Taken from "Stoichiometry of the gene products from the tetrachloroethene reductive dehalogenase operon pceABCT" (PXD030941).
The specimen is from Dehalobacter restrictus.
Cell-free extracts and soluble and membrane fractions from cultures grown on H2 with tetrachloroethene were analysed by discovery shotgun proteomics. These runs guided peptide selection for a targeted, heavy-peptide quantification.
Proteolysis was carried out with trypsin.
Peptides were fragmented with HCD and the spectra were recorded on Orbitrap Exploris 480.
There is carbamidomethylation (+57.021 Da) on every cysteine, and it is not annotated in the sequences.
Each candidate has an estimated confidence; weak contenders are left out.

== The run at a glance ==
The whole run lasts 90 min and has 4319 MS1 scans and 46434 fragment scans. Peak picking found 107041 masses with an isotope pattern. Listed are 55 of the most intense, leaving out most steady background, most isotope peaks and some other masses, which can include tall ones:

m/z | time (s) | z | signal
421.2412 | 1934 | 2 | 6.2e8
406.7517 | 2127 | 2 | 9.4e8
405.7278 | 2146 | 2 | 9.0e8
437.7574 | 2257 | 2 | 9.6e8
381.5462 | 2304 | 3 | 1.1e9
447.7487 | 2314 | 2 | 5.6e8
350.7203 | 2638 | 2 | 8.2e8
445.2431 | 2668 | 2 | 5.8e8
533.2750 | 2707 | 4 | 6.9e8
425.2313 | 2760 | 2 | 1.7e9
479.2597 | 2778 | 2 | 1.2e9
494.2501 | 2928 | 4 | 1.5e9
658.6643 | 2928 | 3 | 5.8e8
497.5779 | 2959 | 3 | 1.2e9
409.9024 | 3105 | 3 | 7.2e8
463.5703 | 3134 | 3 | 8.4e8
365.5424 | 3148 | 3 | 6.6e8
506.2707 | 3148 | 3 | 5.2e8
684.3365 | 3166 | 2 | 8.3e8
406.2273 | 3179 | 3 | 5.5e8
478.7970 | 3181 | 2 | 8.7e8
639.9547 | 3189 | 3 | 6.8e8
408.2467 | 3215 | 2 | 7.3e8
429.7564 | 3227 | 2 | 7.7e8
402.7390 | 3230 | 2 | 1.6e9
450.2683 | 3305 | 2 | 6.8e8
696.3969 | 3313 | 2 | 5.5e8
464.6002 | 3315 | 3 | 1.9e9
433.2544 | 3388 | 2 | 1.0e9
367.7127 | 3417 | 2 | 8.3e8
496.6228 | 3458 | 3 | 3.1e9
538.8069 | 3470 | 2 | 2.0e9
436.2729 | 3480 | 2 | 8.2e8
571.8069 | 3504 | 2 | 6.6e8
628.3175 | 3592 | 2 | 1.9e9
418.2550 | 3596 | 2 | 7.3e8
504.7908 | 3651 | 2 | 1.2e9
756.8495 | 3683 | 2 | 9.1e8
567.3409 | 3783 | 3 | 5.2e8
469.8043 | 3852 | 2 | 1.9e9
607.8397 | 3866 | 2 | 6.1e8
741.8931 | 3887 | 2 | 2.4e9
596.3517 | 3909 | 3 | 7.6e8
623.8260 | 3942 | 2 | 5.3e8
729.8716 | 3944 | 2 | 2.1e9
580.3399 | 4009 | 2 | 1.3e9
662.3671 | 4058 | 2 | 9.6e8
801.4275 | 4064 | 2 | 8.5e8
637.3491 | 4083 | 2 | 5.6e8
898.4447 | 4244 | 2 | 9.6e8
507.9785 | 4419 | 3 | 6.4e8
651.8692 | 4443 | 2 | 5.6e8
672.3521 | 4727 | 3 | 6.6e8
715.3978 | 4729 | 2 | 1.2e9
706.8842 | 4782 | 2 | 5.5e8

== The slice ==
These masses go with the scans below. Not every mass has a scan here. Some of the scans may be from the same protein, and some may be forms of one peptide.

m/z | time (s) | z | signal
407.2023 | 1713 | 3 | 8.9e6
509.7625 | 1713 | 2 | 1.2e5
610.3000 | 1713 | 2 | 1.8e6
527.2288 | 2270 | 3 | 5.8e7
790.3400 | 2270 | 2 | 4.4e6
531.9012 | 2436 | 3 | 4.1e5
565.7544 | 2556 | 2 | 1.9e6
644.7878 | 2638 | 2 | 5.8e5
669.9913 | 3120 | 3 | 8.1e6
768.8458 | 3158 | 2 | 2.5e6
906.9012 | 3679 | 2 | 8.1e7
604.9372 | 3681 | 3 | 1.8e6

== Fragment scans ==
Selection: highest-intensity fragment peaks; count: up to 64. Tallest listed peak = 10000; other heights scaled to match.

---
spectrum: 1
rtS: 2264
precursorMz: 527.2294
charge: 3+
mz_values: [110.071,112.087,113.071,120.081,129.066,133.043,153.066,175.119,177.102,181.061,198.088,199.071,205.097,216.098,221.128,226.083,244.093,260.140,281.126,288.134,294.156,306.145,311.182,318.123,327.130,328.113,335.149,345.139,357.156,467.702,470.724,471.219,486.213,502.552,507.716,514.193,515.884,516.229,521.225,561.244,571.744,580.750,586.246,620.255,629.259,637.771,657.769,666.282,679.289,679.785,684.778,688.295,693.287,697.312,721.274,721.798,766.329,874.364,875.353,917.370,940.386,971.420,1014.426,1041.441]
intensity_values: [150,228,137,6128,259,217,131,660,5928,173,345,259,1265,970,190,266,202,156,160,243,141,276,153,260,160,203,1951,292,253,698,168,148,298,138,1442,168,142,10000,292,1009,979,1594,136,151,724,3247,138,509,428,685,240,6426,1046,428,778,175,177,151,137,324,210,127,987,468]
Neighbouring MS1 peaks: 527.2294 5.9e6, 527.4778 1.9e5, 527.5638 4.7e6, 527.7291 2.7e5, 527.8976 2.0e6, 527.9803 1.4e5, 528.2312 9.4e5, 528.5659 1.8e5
Peak annotations: 175.119 -> y1+, 335.149 -> y2+, 561.244 -> y4+, 281.126 -> y4++, 721.274 -> y5+, 467.702 -> y7++, 516.229 -> y8++, 580.750 -> y9++, 637.771 -> y10++, 688.295 -> y11++, 205.097 -> b2+, 306.145 -> b3+, 318.123 -> y2-NH3+, 917.370 -> y7-NH3+, 1014.426 -> y8-NH3+, 507.716 -> y8-NH3++, 571.744 -> y9-H2O++, 679.289 -> y11-H2O++, 679.785 -> y11-NH3++, 288.134 -> b3-H2O+, 629.259 -> b6-NH3+, 177.102 -> a2+, 521.225 -> precursor-H2O+++, 198.088 -> int. TN-H2O, 216.098 -> int. TN, 226.083 -> int. NE-H2O, 244.093 -> int. NE, 311.182 -> int. PGR, 327.130 -> int. TNE-H2O, 345.139 -> int. TNE, 697.312 -> int. PGRCPE, 112.087 -> imm(R-NH3), 120.081 -> imm(F), 133.043 -> imm(C(cam))
ID: GFTNEPGRCPECR, probability 99%

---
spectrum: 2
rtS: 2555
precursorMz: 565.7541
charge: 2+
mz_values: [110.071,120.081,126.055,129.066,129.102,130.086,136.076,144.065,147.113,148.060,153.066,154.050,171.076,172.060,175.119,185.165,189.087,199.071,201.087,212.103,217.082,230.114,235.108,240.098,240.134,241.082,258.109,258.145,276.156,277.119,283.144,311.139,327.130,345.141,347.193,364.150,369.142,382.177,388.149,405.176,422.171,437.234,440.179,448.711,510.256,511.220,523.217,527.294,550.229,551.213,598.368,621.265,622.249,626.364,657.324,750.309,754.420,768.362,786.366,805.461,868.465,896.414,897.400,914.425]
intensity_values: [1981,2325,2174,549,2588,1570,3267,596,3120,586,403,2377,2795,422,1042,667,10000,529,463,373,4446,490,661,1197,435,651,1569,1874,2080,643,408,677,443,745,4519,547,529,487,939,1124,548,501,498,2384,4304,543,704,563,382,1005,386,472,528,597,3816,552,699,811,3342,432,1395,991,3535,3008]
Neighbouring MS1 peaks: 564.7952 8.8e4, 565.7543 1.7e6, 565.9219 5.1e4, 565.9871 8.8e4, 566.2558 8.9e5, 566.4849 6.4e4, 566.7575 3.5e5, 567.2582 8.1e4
Peak annotations: 147.113 -> y1+, 276.156 -> y2+, 347.193 -> y3+, 510.256 -> y4+, 657.324 -> y5+, 786.366 -> y6+, 914.425 -> y7+, 217.082 -> b2+, 345.141 -> b3+, 129.102 -> y1-H2O+, 130.086 -> y1-NH3+, 258.145 -> y2-H2O+, 768.362 -> y6-H2O+, 896.414 -> y7-H2O+, 897.400 -> y7-NH3+, 448.711 -> y7-H2O++, 199.071 -> b2-H2O+, 327.130 -> b3-H2O+, 189.087 -> a2+, 201.087 -> int. AE, 230.114 -> int. EQ-CO, 235.108 -> int. YA, 240.098 -> int. EQ-H2O, 258.109 -> int. EQ, 277.119 -> int. EF, 283.144 -> int. FY-CO, 311.139 -> int. FY, 364.150 -> int. YAE, 382.177 -> int. FYA, 405.176 -> int. QEF, 422.171 -> int. EFY-H2O, 440.179 -> int. EFY, 511.220 -> int. EFYA, 120.081 -> imm(F), 136.076 -> imm(Y)
ID: SEQEFYAEK, probability 99%

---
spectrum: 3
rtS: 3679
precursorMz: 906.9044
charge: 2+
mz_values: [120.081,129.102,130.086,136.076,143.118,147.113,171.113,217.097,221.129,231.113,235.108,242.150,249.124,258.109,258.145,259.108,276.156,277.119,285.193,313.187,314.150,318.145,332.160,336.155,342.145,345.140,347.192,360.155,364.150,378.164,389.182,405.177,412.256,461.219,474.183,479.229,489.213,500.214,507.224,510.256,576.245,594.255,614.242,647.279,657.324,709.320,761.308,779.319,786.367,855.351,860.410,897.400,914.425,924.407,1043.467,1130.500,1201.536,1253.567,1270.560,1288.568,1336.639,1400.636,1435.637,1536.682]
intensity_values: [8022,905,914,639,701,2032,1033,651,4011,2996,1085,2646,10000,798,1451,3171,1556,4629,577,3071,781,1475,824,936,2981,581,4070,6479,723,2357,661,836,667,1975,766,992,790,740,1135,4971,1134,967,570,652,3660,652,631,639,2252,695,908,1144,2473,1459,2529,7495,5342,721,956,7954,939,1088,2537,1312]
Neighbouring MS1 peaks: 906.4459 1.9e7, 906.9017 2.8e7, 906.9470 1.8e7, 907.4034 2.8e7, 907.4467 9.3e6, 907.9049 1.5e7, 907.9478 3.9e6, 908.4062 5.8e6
Compared with scan 2, this peptide measures about 682.30 Da heavier. Recurring here: that scan's y1+, y2+, y3+, y4+, y5+, y6+ and y7+.
Peak annotations: 147.113 -> y1+, 276.156 -> y2+, 347.192 -> y3+, 510.256 -> y4+, 657.324 -> y5+, 786.367 -> y6+, 914.425 -> y7+, 1043.467 -> y8+, 1130.500 -> y9+, 1201.536 -> y10+, 1288.568 -> y11+, 1435.637 -> y12+, 1536.682 -> y13+, 277.119 -> b2+, 378.164 -> b3+, 129.102 -> y1-H2O+, 130.086 -> y1-NH3+, 258.145 -> y2-H2O+, 897.400 -> y7-NH3+, 1270.560 -> y11-H2O+, 709.320 -> y12-H2O++, 259.108 -> b2-H2O+, 360.155 -> b3-H2O+, 507.224 -> b4-H2O+, 594.255 -> b5-H2O+, 249.124 -> a2+, 217.097 -> int. FS-H2O, 235.108 -> int. FS, 258.109 -> int. EQ, 318.145 -> int. TFS-H2O, 336.155 -> int. TFS, 345.140 -> int. SEQ, 364.150 -> int. YAE, 405.177 -> int. QEF, 474.183 -> int. SEQE, 120.081 -> imm(F), 136.076 -> imm(Y)
ID: EFTFSASEQEFYAEK, probability 99%
Probably co-isolated: AVAAVFDTISQAM[+15.9949]ASGEK (2+, m/z 906.45): 171.113 -> b2+, 242.150 -> b3+, 313.187 -> b4+, 412.256 -> b5+, 924.407 -> y9+, 1253.567 -> y12+, 1400.636 -> y13+

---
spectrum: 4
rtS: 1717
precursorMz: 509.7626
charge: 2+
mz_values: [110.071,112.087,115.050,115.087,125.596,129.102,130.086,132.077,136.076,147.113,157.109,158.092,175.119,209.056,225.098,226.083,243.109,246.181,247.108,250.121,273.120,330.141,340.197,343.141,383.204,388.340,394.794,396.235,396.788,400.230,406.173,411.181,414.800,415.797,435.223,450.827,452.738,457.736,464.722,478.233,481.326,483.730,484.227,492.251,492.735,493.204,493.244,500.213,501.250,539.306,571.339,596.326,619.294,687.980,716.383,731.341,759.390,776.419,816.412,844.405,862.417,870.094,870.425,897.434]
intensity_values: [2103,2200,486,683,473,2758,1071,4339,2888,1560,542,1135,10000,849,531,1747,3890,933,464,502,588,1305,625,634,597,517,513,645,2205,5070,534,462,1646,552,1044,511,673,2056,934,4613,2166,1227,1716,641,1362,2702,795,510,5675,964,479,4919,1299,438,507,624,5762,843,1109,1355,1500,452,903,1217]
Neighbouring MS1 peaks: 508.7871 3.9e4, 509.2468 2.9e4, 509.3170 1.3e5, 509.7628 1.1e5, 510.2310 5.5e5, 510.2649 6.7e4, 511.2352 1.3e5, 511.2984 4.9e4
Peak annotations: 175.119 -> y1+, 400.230 -> y3+, 776.419 -> y6+, 452.738 -> y7++, 243.109 -> b2+, 406.173 -> b3+, 619.294 -> b5+, 844.405 -> b7+, 157.109 -> y1-H2O+, 158.092 -> y1-NH3+, 383.204 -> y3-NH3+, 539.306 -> y4-NH3+, 596.326 -> y5-NH3+, 759.390 -> y6-NH3+, 225.098 -> b2-H2O+, 226.083 -> b2-NH3+, 816.412 -> a7+, 501.250 -> precursor-NH3++, 112.087 -> imm(R-NH3), 136.076 -> imm(Y)
ID: NQYGRPQR, probability 98%

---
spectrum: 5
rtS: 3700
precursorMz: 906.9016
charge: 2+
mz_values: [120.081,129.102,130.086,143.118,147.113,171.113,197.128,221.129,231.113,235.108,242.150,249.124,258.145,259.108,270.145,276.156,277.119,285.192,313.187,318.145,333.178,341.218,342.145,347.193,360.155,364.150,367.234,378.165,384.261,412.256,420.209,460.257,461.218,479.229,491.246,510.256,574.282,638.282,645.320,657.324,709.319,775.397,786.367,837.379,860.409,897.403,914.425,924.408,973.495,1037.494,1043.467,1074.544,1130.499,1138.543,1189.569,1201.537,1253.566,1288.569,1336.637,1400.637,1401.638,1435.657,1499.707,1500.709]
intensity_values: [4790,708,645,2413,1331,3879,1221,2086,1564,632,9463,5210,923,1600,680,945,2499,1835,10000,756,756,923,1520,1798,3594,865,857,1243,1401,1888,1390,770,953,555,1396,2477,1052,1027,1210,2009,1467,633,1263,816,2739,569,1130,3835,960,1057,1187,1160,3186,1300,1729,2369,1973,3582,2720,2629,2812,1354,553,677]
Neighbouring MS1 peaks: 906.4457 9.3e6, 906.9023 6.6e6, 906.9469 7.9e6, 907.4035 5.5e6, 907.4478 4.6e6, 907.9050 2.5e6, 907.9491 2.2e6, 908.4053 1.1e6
Same precursor as scan 3 and at about the same time. Recurring here: that scan's y4+, y5+, y6+, y7+, y8+, y9+, y10+ and y11+.
Peak annotations: 147.113 -> y1+, 276.156 -> y2+, 347.193 -> y3+, 510.256 -> y4+, 657.324 -> y5+, 786.367 -> y6+, 914.425 -> y7+, 1043.467 -> y8+, 1130.499 -> y9+, 1201.537 -> y10+, 1288.569 -> y11+, 277.119 -> b2+, 378.165 -> b3+, 129.102 -> y1-H2O+, 130.086 -> y1-NH3+, 258.145 -> y2-H2O+, 897.403 -> y7-NH3+, 709.319 -> y12-H2O++, 259.108 -> b2-H2O+, 360.155 -> b3-H2O+, 249.124 -> a2+, 364.150 -> int. YAE, 120.081 -> imm(F)
ID: EFTFSASEQEFYAEK, probability 99%
Probably co-isolated: AVAAVFDTISQAM[+15.9949]ASGEK (2+, m/z 906.45): 171.113 -> b2+, 242.150 -> b3+, 313.187 -> b4+, 333.178 -> y3+, 412.256 -> b5+, 420.209 -> y4+, 491.246 -> y5+, 638.282 -> y6+, 775.397 -> b8+, 837.379 -> y8+, 924.408 -> y9+, 1037.494 -> y10+, 1138.543 -> y11+, 1253.566 -> y12+, 1400.637 -> y13+, 1499.707 -> y14+

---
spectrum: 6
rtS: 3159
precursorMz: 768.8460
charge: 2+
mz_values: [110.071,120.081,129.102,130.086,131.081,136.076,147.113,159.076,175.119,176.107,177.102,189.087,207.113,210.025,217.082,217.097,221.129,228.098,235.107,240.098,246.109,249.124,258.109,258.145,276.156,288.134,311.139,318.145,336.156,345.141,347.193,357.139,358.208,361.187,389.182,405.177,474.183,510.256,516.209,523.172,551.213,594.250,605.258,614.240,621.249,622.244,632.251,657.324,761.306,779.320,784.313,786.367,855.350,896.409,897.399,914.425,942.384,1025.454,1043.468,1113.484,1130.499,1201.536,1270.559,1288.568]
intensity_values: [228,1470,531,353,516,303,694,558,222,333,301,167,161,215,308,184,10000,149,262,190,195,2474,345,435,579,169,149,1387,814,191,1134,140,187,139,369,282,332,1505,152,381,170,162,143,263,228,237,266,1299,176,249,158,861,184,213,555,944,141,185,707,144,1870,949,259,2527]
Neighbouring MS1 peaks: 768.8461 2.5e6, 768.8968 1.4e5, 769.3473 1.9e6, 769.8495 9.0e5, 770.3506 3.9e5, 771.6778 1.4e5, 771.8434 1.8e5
Compared with scan 5, the neutral mass is about 276.11 Da lighter. Recurring here: scan 5's y4+, y5+, y6+, y7+, y8+, y9+, y10+ and y11+.
Peak annotations: 147.113 -> y1+, 276.156 -> y2+, 347.193 -> y3+, 510.256 -> y4+, 657.324 -> y5+, 786.367 -> y6+, 914.425 -> y7+, 1043.468 -> y8+, 1130.499 -> y9+, 1201.536 -> y10+, 1288.568 -> y11+, 249.124 -> b2+, 336.156 -> b3+, 129.102 -> y1-H2O+, 130.086 -> y1-NH3+, 258.145 -> y2-H2O+, 896.409 -> y7-H2O+, 897.399 -> y7-NH3+, 1025.454 -> y8-H2O+, 1113.484 -> y9-NH3+, 1270.559 -> y11-H2O+, 318.145 -> b3-H2O+, 389.182 -> b4-H2O+, 605.258 -> b6-H2O+, 221.129 -> a2+, 131.081 -> int. SA-CO, 159.076 -> int. SA, 189.087 -> int. SE-CO, 207.113 -> int. FS-CO, 217.082 -> int. SE, 217.097 -> int. FS-H2O, 228.098 -> int. SAS-H2O, 235.107 -> int. FS, 240.098 -> int. EQ-H2O, 246.109 -> int. SAS, 258.109 -> int. EQ, 311.139 -> int. FY, 345.141 -> int. SEQ, 405.177 -> int. QEF, 474.183 -> int. SEQE, 120.081 -> imm(F), 136.076 -> imm(Y)
ID: TFSASEQEFYAEK, probability 99%

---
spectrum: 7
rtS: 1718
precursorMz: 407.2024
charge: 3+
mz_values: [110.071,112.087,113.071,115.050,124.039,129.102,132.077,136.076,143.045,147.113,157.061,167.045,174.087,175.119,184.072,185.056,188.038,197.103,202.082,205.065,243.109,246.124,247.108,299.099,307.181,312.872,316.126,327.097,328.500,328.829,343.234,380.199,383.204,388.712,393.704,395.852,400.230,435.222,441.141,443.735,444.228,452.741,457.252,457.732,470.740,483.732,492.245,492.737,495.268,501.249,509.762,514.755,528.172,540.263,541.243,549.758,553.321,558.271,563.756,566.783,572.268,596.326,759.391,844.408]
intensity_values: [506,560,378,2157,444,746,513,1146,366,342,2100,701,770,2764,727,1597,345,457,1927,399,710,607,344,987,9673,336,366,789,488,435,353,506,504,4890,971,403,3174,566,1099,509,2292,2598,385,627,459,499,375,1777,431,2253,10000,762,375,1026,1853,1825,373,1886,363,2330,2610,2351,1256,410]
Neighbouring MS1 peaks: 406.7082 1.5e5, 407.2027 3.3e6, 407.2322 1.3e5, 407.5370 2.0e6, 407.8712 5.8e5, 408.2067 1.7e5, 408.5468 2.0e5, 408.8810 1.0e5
Compared with scan 4, the neutral mass is about 201.07 Da heavier. The two peak together, so the shorter may have broken off the longer in the ion source. The peaks in common include scan 4's y1+, y3+ and y7++.
Peak annotations: 175.119 -> y1+, 400.230 -> y3+, 307.181 -> y5++, 388.712 -> y6++, 452.741 -> y7++, 509.762 -> y8++, 566.783 -> y9++, 202.082 -> b2+, 316.126 -> b3+, 383.204 -> y3-NH3+, 596.326 -> y5-NH3+, 759.391 -> y6-NH3+, 380.199 -> y6-NH3++, 444.228 -> y7-NH3++, 501.249 -> y8-NH3++, 558.271 -> y9-NH3++, 184.072 -> b2-H2O+, 185.056 -> b2-NH3+, 299.099 -> b3-NH3+, 174.087 -> a2+, 243.109 -> int. NQ, 112.087 -> imm(R-NH3), 136.076 -> imm(Y)
ID: SNNQYGRPQR, probability 99%

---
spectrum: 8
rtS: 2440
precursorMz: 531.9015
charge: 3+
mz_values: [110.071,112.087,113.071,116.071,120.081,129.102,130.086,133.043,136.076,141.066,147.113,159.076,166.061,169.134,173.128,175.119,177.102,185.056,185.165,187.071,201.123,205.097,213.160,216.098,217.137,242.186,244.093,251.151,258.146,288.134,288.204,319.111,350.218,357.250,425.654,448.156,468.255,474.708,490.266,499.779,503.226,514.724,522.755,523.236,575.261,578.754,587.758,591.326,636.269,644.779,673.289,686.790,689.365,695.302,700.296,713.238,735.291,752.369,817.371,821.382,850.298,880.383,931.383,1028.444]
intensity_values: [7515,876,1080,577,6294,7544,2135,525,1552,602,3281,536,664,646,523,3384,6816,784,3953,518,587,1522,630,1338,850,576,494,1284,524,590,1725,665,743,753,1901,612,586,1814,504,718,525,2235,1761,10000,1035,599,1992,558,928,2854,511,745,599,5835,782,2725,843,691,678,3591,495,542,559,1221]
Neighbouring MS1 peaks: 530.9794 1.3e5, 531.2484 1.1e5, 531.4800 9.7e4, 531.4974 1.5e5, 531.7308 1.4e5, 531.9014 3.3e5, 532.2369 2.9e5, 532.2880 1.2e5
Compared with scan 1, the neutral mass is about 14.02 Da heavier. Recurring here: scan 1's b2+ and y1+. Moved by the same mass, divided by the ion's charge: scan 1's y4+ to 575.261, y4++ to 288.134, y5+ to 735.291, y7++ to 474.708, y8++ to 523.236.
Peak annotations: 175.119 -> y1+, 575.261 -> y4+, 288.134 -> y4++, 735.291 -> y5+, 474.708 -> y7++, 523.236 -> y8++, 587.758 -> y9++, 644.779 -> y10++, 695.302 -> y11++, 205.097 -> b2+, 931.383 -> y7-NH3+, 1028.444 -> y8-NH3+, 514.724 -> y8-NH3++, 578.754 -> y9-H2O++, 636.269 -> y10-NH3++, 686.790 -> y11-NH3++, 177.102 -> a2+, 216.098 -> int. TN, 244.093 -> int. NE, 112.087 -> imm(R-NH3), 120.081 -> imm(F), 133.043 -> imm(C(cam))
ID: GFTNEPGRCPE[+14.0157]CR, probability 85%

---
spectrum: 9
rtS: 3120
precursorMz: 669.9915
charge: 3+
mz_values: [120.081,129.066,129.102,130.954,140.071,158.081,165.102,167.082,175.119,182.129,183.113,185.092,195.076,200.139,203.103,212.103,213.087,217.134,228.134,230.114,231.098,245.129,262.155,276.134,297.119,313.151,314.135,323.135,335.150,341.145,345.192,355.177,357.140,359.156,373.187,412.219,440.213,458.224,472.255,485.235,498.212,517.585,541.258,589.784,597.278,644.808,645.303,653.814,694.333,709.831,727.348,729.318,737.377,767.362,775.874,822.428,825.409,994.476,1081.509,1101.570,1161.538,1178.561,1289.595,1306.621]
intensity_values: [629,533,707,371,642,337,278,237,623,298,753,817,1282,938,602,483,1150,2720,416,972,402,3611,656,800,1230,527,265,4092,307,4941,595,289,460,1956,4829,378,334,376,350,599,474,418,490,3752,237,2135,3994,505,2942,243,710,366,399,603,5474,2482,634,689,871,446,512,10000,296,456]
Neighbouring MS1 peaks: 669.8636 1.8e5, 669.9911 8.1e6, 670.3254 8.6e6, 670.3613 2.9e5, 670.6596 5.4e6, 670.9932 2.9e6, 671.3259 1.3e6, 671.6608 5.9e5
Peak annotations: 175.119 -> y1+, 335.150 -> y2+, 498.212 -> y3+, 597.278 -> y4+, 694.333 -> y5+, 822.428 -> y6+, 994.476 -> y8+, 1081.509 -> y9+, 541.258 -> y9++, 1178.561 -> y10+, 589.784 -> y10++, 1306.621 -> y11+, 653.814 -> y11++, 727.348 -> y12++, 775.874 -> y13++, 825.409 -> y14++, 231.098 -> b2+, 359.156 -> b3+, 458.224 -> b4+, 1161.538 -> y10-NH3+, 1289.595 -> y11-NH3+, 644.808 -> y11-H2O++, 645.303 -> y11-NH3++, 767.362 -> y13-NH3++, 213.087 -> b2-H2O+, 341.145 -> b3-H2O+, 440.213 -> b4-H2O+, 203.103 -> a2+, 167.082 -> int. PS-H2O, 185.092 -> int. PS, 200.139 -> int. QV-CO, 212.103 -> int. TQ-H2O, 217.134 -> int. PF-CO, 228.134 -> int. QV, 230.114 -> int. TQ, 245.129 -> int. PF, 276.134 -> int. FQ, 313.151 -> int. QPS, 357.140 -> int. PSGD, 373.187 -> int. PFQ, 472.255 -> int. QVPF, 485.235 -> int. PSGDK, 120.081 -> imm(F)
ID: ETQVPFQPSGDKPVYCR, probability 99%

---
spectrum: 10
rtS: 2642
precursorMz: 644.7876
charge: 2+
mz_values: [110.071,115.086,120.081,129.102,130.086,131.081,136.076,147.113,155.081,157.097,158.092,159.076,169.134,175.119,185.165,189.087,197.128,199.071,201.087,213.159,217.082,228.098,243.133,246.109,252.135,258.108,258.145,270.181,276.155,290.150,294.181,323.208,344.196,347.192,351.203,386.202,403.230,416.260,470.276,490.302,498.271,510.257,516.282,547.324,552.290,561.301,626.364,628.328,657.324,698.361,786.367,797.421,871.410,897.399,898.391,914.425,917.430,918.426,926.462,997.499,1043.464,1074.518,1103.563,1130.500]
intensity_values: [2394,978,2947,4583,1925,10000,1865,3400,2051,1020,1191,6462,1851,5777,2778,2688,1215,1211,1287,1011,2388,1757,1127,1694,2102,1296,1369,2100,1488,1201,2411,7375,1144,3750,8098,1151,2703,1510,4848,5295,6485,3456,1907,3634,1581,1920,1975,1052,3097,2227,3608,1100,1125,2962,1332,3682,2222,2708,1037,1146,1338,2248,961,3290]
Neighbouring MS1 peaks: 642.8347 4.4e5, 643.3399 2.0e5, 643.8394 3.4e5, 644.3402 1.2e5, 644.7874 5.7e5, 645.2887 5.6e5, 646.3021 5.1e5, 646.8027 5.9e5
Against scan 2, this peptide measures about 158.07 Da heavier. Recurring here: scan 2's y1+, y2+, y3+, y4+, y5+, y6+ and y7+.
Peak annotations: 147.113 -> y1+, 276.155 -> y2+, 347.192 -> y3+, 510.257 -> y4+, 657.324 -> y5+, 786.367 -> y6+, 914.425 -> y7+, 1043.464 -> y8+, 1130.500 -> y9+, 159.076 -> b2+, 246.109 -> b3+, 129.102 -> y1-H2O+, 130.086 -> y1-NH3+, 258.145 -> y2-H2O+, 897.399 -> y7-NH3+, 228.098 -> b3-H2O+, 131.081 -> a2+, 120.081 -> imm(F), 136.076 -> imm(Y)
ID: SASEQEFYAEK, probability 99%

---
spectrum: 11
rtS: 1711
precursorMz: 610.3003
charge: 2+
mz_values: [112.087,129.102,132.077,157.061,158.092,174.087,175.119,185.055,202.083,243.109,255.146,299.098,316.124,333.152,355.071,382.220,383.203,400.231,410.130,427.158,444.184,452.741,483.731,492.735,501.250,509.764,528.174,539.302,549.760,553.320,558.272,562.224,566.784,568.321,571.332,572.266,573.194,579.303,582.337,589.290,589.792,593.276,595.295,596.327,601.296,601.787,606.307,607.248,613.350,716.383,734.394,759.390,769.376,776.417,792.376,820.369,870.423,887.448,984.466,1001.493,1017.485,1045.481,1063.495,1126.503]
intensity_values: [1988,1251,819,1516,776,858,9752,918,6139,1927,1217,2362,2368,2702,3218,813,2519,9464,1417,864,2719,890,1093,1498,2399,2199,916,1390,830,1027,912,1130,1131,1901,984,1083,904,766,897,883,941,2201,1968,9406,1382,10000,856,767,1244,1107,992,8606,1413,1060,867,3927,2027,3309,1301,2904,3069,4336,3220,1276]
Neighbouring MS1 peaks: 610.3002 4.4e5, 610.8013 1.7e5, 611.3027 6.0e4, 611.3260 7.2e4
Same neutral mass as scan 7, in a different charge state and at about the same time. Shared peaks include that scan's b2+, b3+, y1+, y3+, y7++, y8++ and y9++.
Peak annotations: 175.119 -> y1+, 400.231 -> y3+, 613.350 -> y5+, 776.417 -> y6+, 452.741 -> y7++, 509.764 -> y8++, 566.784 -> y9++, 202.083 -> b2+, 316.124 -> b3+, 444.184 -> b4+, 607.248 -> b5+, 820.369 -> b7+, 1045.481 -> b9+, 158.092 -> y1-NH3+, 382.220 -> y3-H2O+, 383.203 -> y3-NH3+, 539.302 -> y4-NH3+, 596.327 -> y5-NH3+, 759.390 -> y6-NH3+, 887.448 -> y7-NH3+, 1001.493 -> y8-NH3+, 501.250 -> y8-NH3++, 558.272 -> y9-NH3++, 185.055 -> b2-NH3+, 299.098 -> b3-NH3+, 427.158 -> b4-NH3+, 174.087 -> a2+, 792.376 -> a7+, 1017.485 -> a9+, 601.296 -> precursor-H2O++, 601.787 -> precursor-NH3++, 243.109 -> int. NQ, 112.087 -> imm(R-NH3)
ID: SNNQYGRPQR, probability 99%

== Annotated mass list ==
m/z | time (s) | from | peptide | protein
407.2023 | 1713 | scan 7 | SNNQYGRPQR | a variant or close relative of Zinc-binding protein (A0A857DJQ1)
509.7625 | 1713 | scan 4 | NQYGRPQR | a variant or close relative of Zinc-binding protein (A0A857DJQ1)
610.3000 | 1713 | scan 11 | SNNQYGRPQR | a variant or close relative of Zinc-binding protein (A0A857DJQ1)
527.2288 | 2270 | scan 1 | GFTNEPGRCPECR | Zinc-binding protein (A0A857DJQ1)
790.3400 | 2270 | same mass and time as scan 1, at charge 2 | GFTNEPGRCPECR | Zinc-binding protein (A0A857DJQ1)
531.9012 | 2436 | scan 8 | GFTNEPGRCPE[+14.0157]CR | Zinc-binding protein (A0A857DJQ1)
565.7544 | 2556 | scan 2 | SEQEFYAEK | Zinc-binding protein (A0A857DJQ1)
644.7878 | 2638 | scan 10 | SASEQEFYAEK | Zinc-binding protein (A0A857DJQ1)
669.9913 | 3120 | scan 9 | ETQVPFQPSGDKPVYCR | a variant or close relative of Zinc-binding protein (A0A857DJQ1)
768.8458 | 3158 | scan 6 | TFSASEQEFYAEK | Zinc-binding protein (A0A857DJQ1)
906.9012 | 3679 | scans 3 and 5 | EFTFSASEQEFYAEK | Zinc-binding protein (A0A857DJQ1)
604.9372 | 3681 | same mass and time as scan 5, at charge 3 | EFTFSASEQEFYAEK | Zinc-binding protein (A0A857DJQ1)

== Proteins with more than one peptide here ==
- Scans 1, 2, 3, 4, 5, 6, 7, 8, 9, 10 and 11: 8 peptides of Zinc-binding protein (GQ588_13545, A0A857DJQ1) or of its close relatives.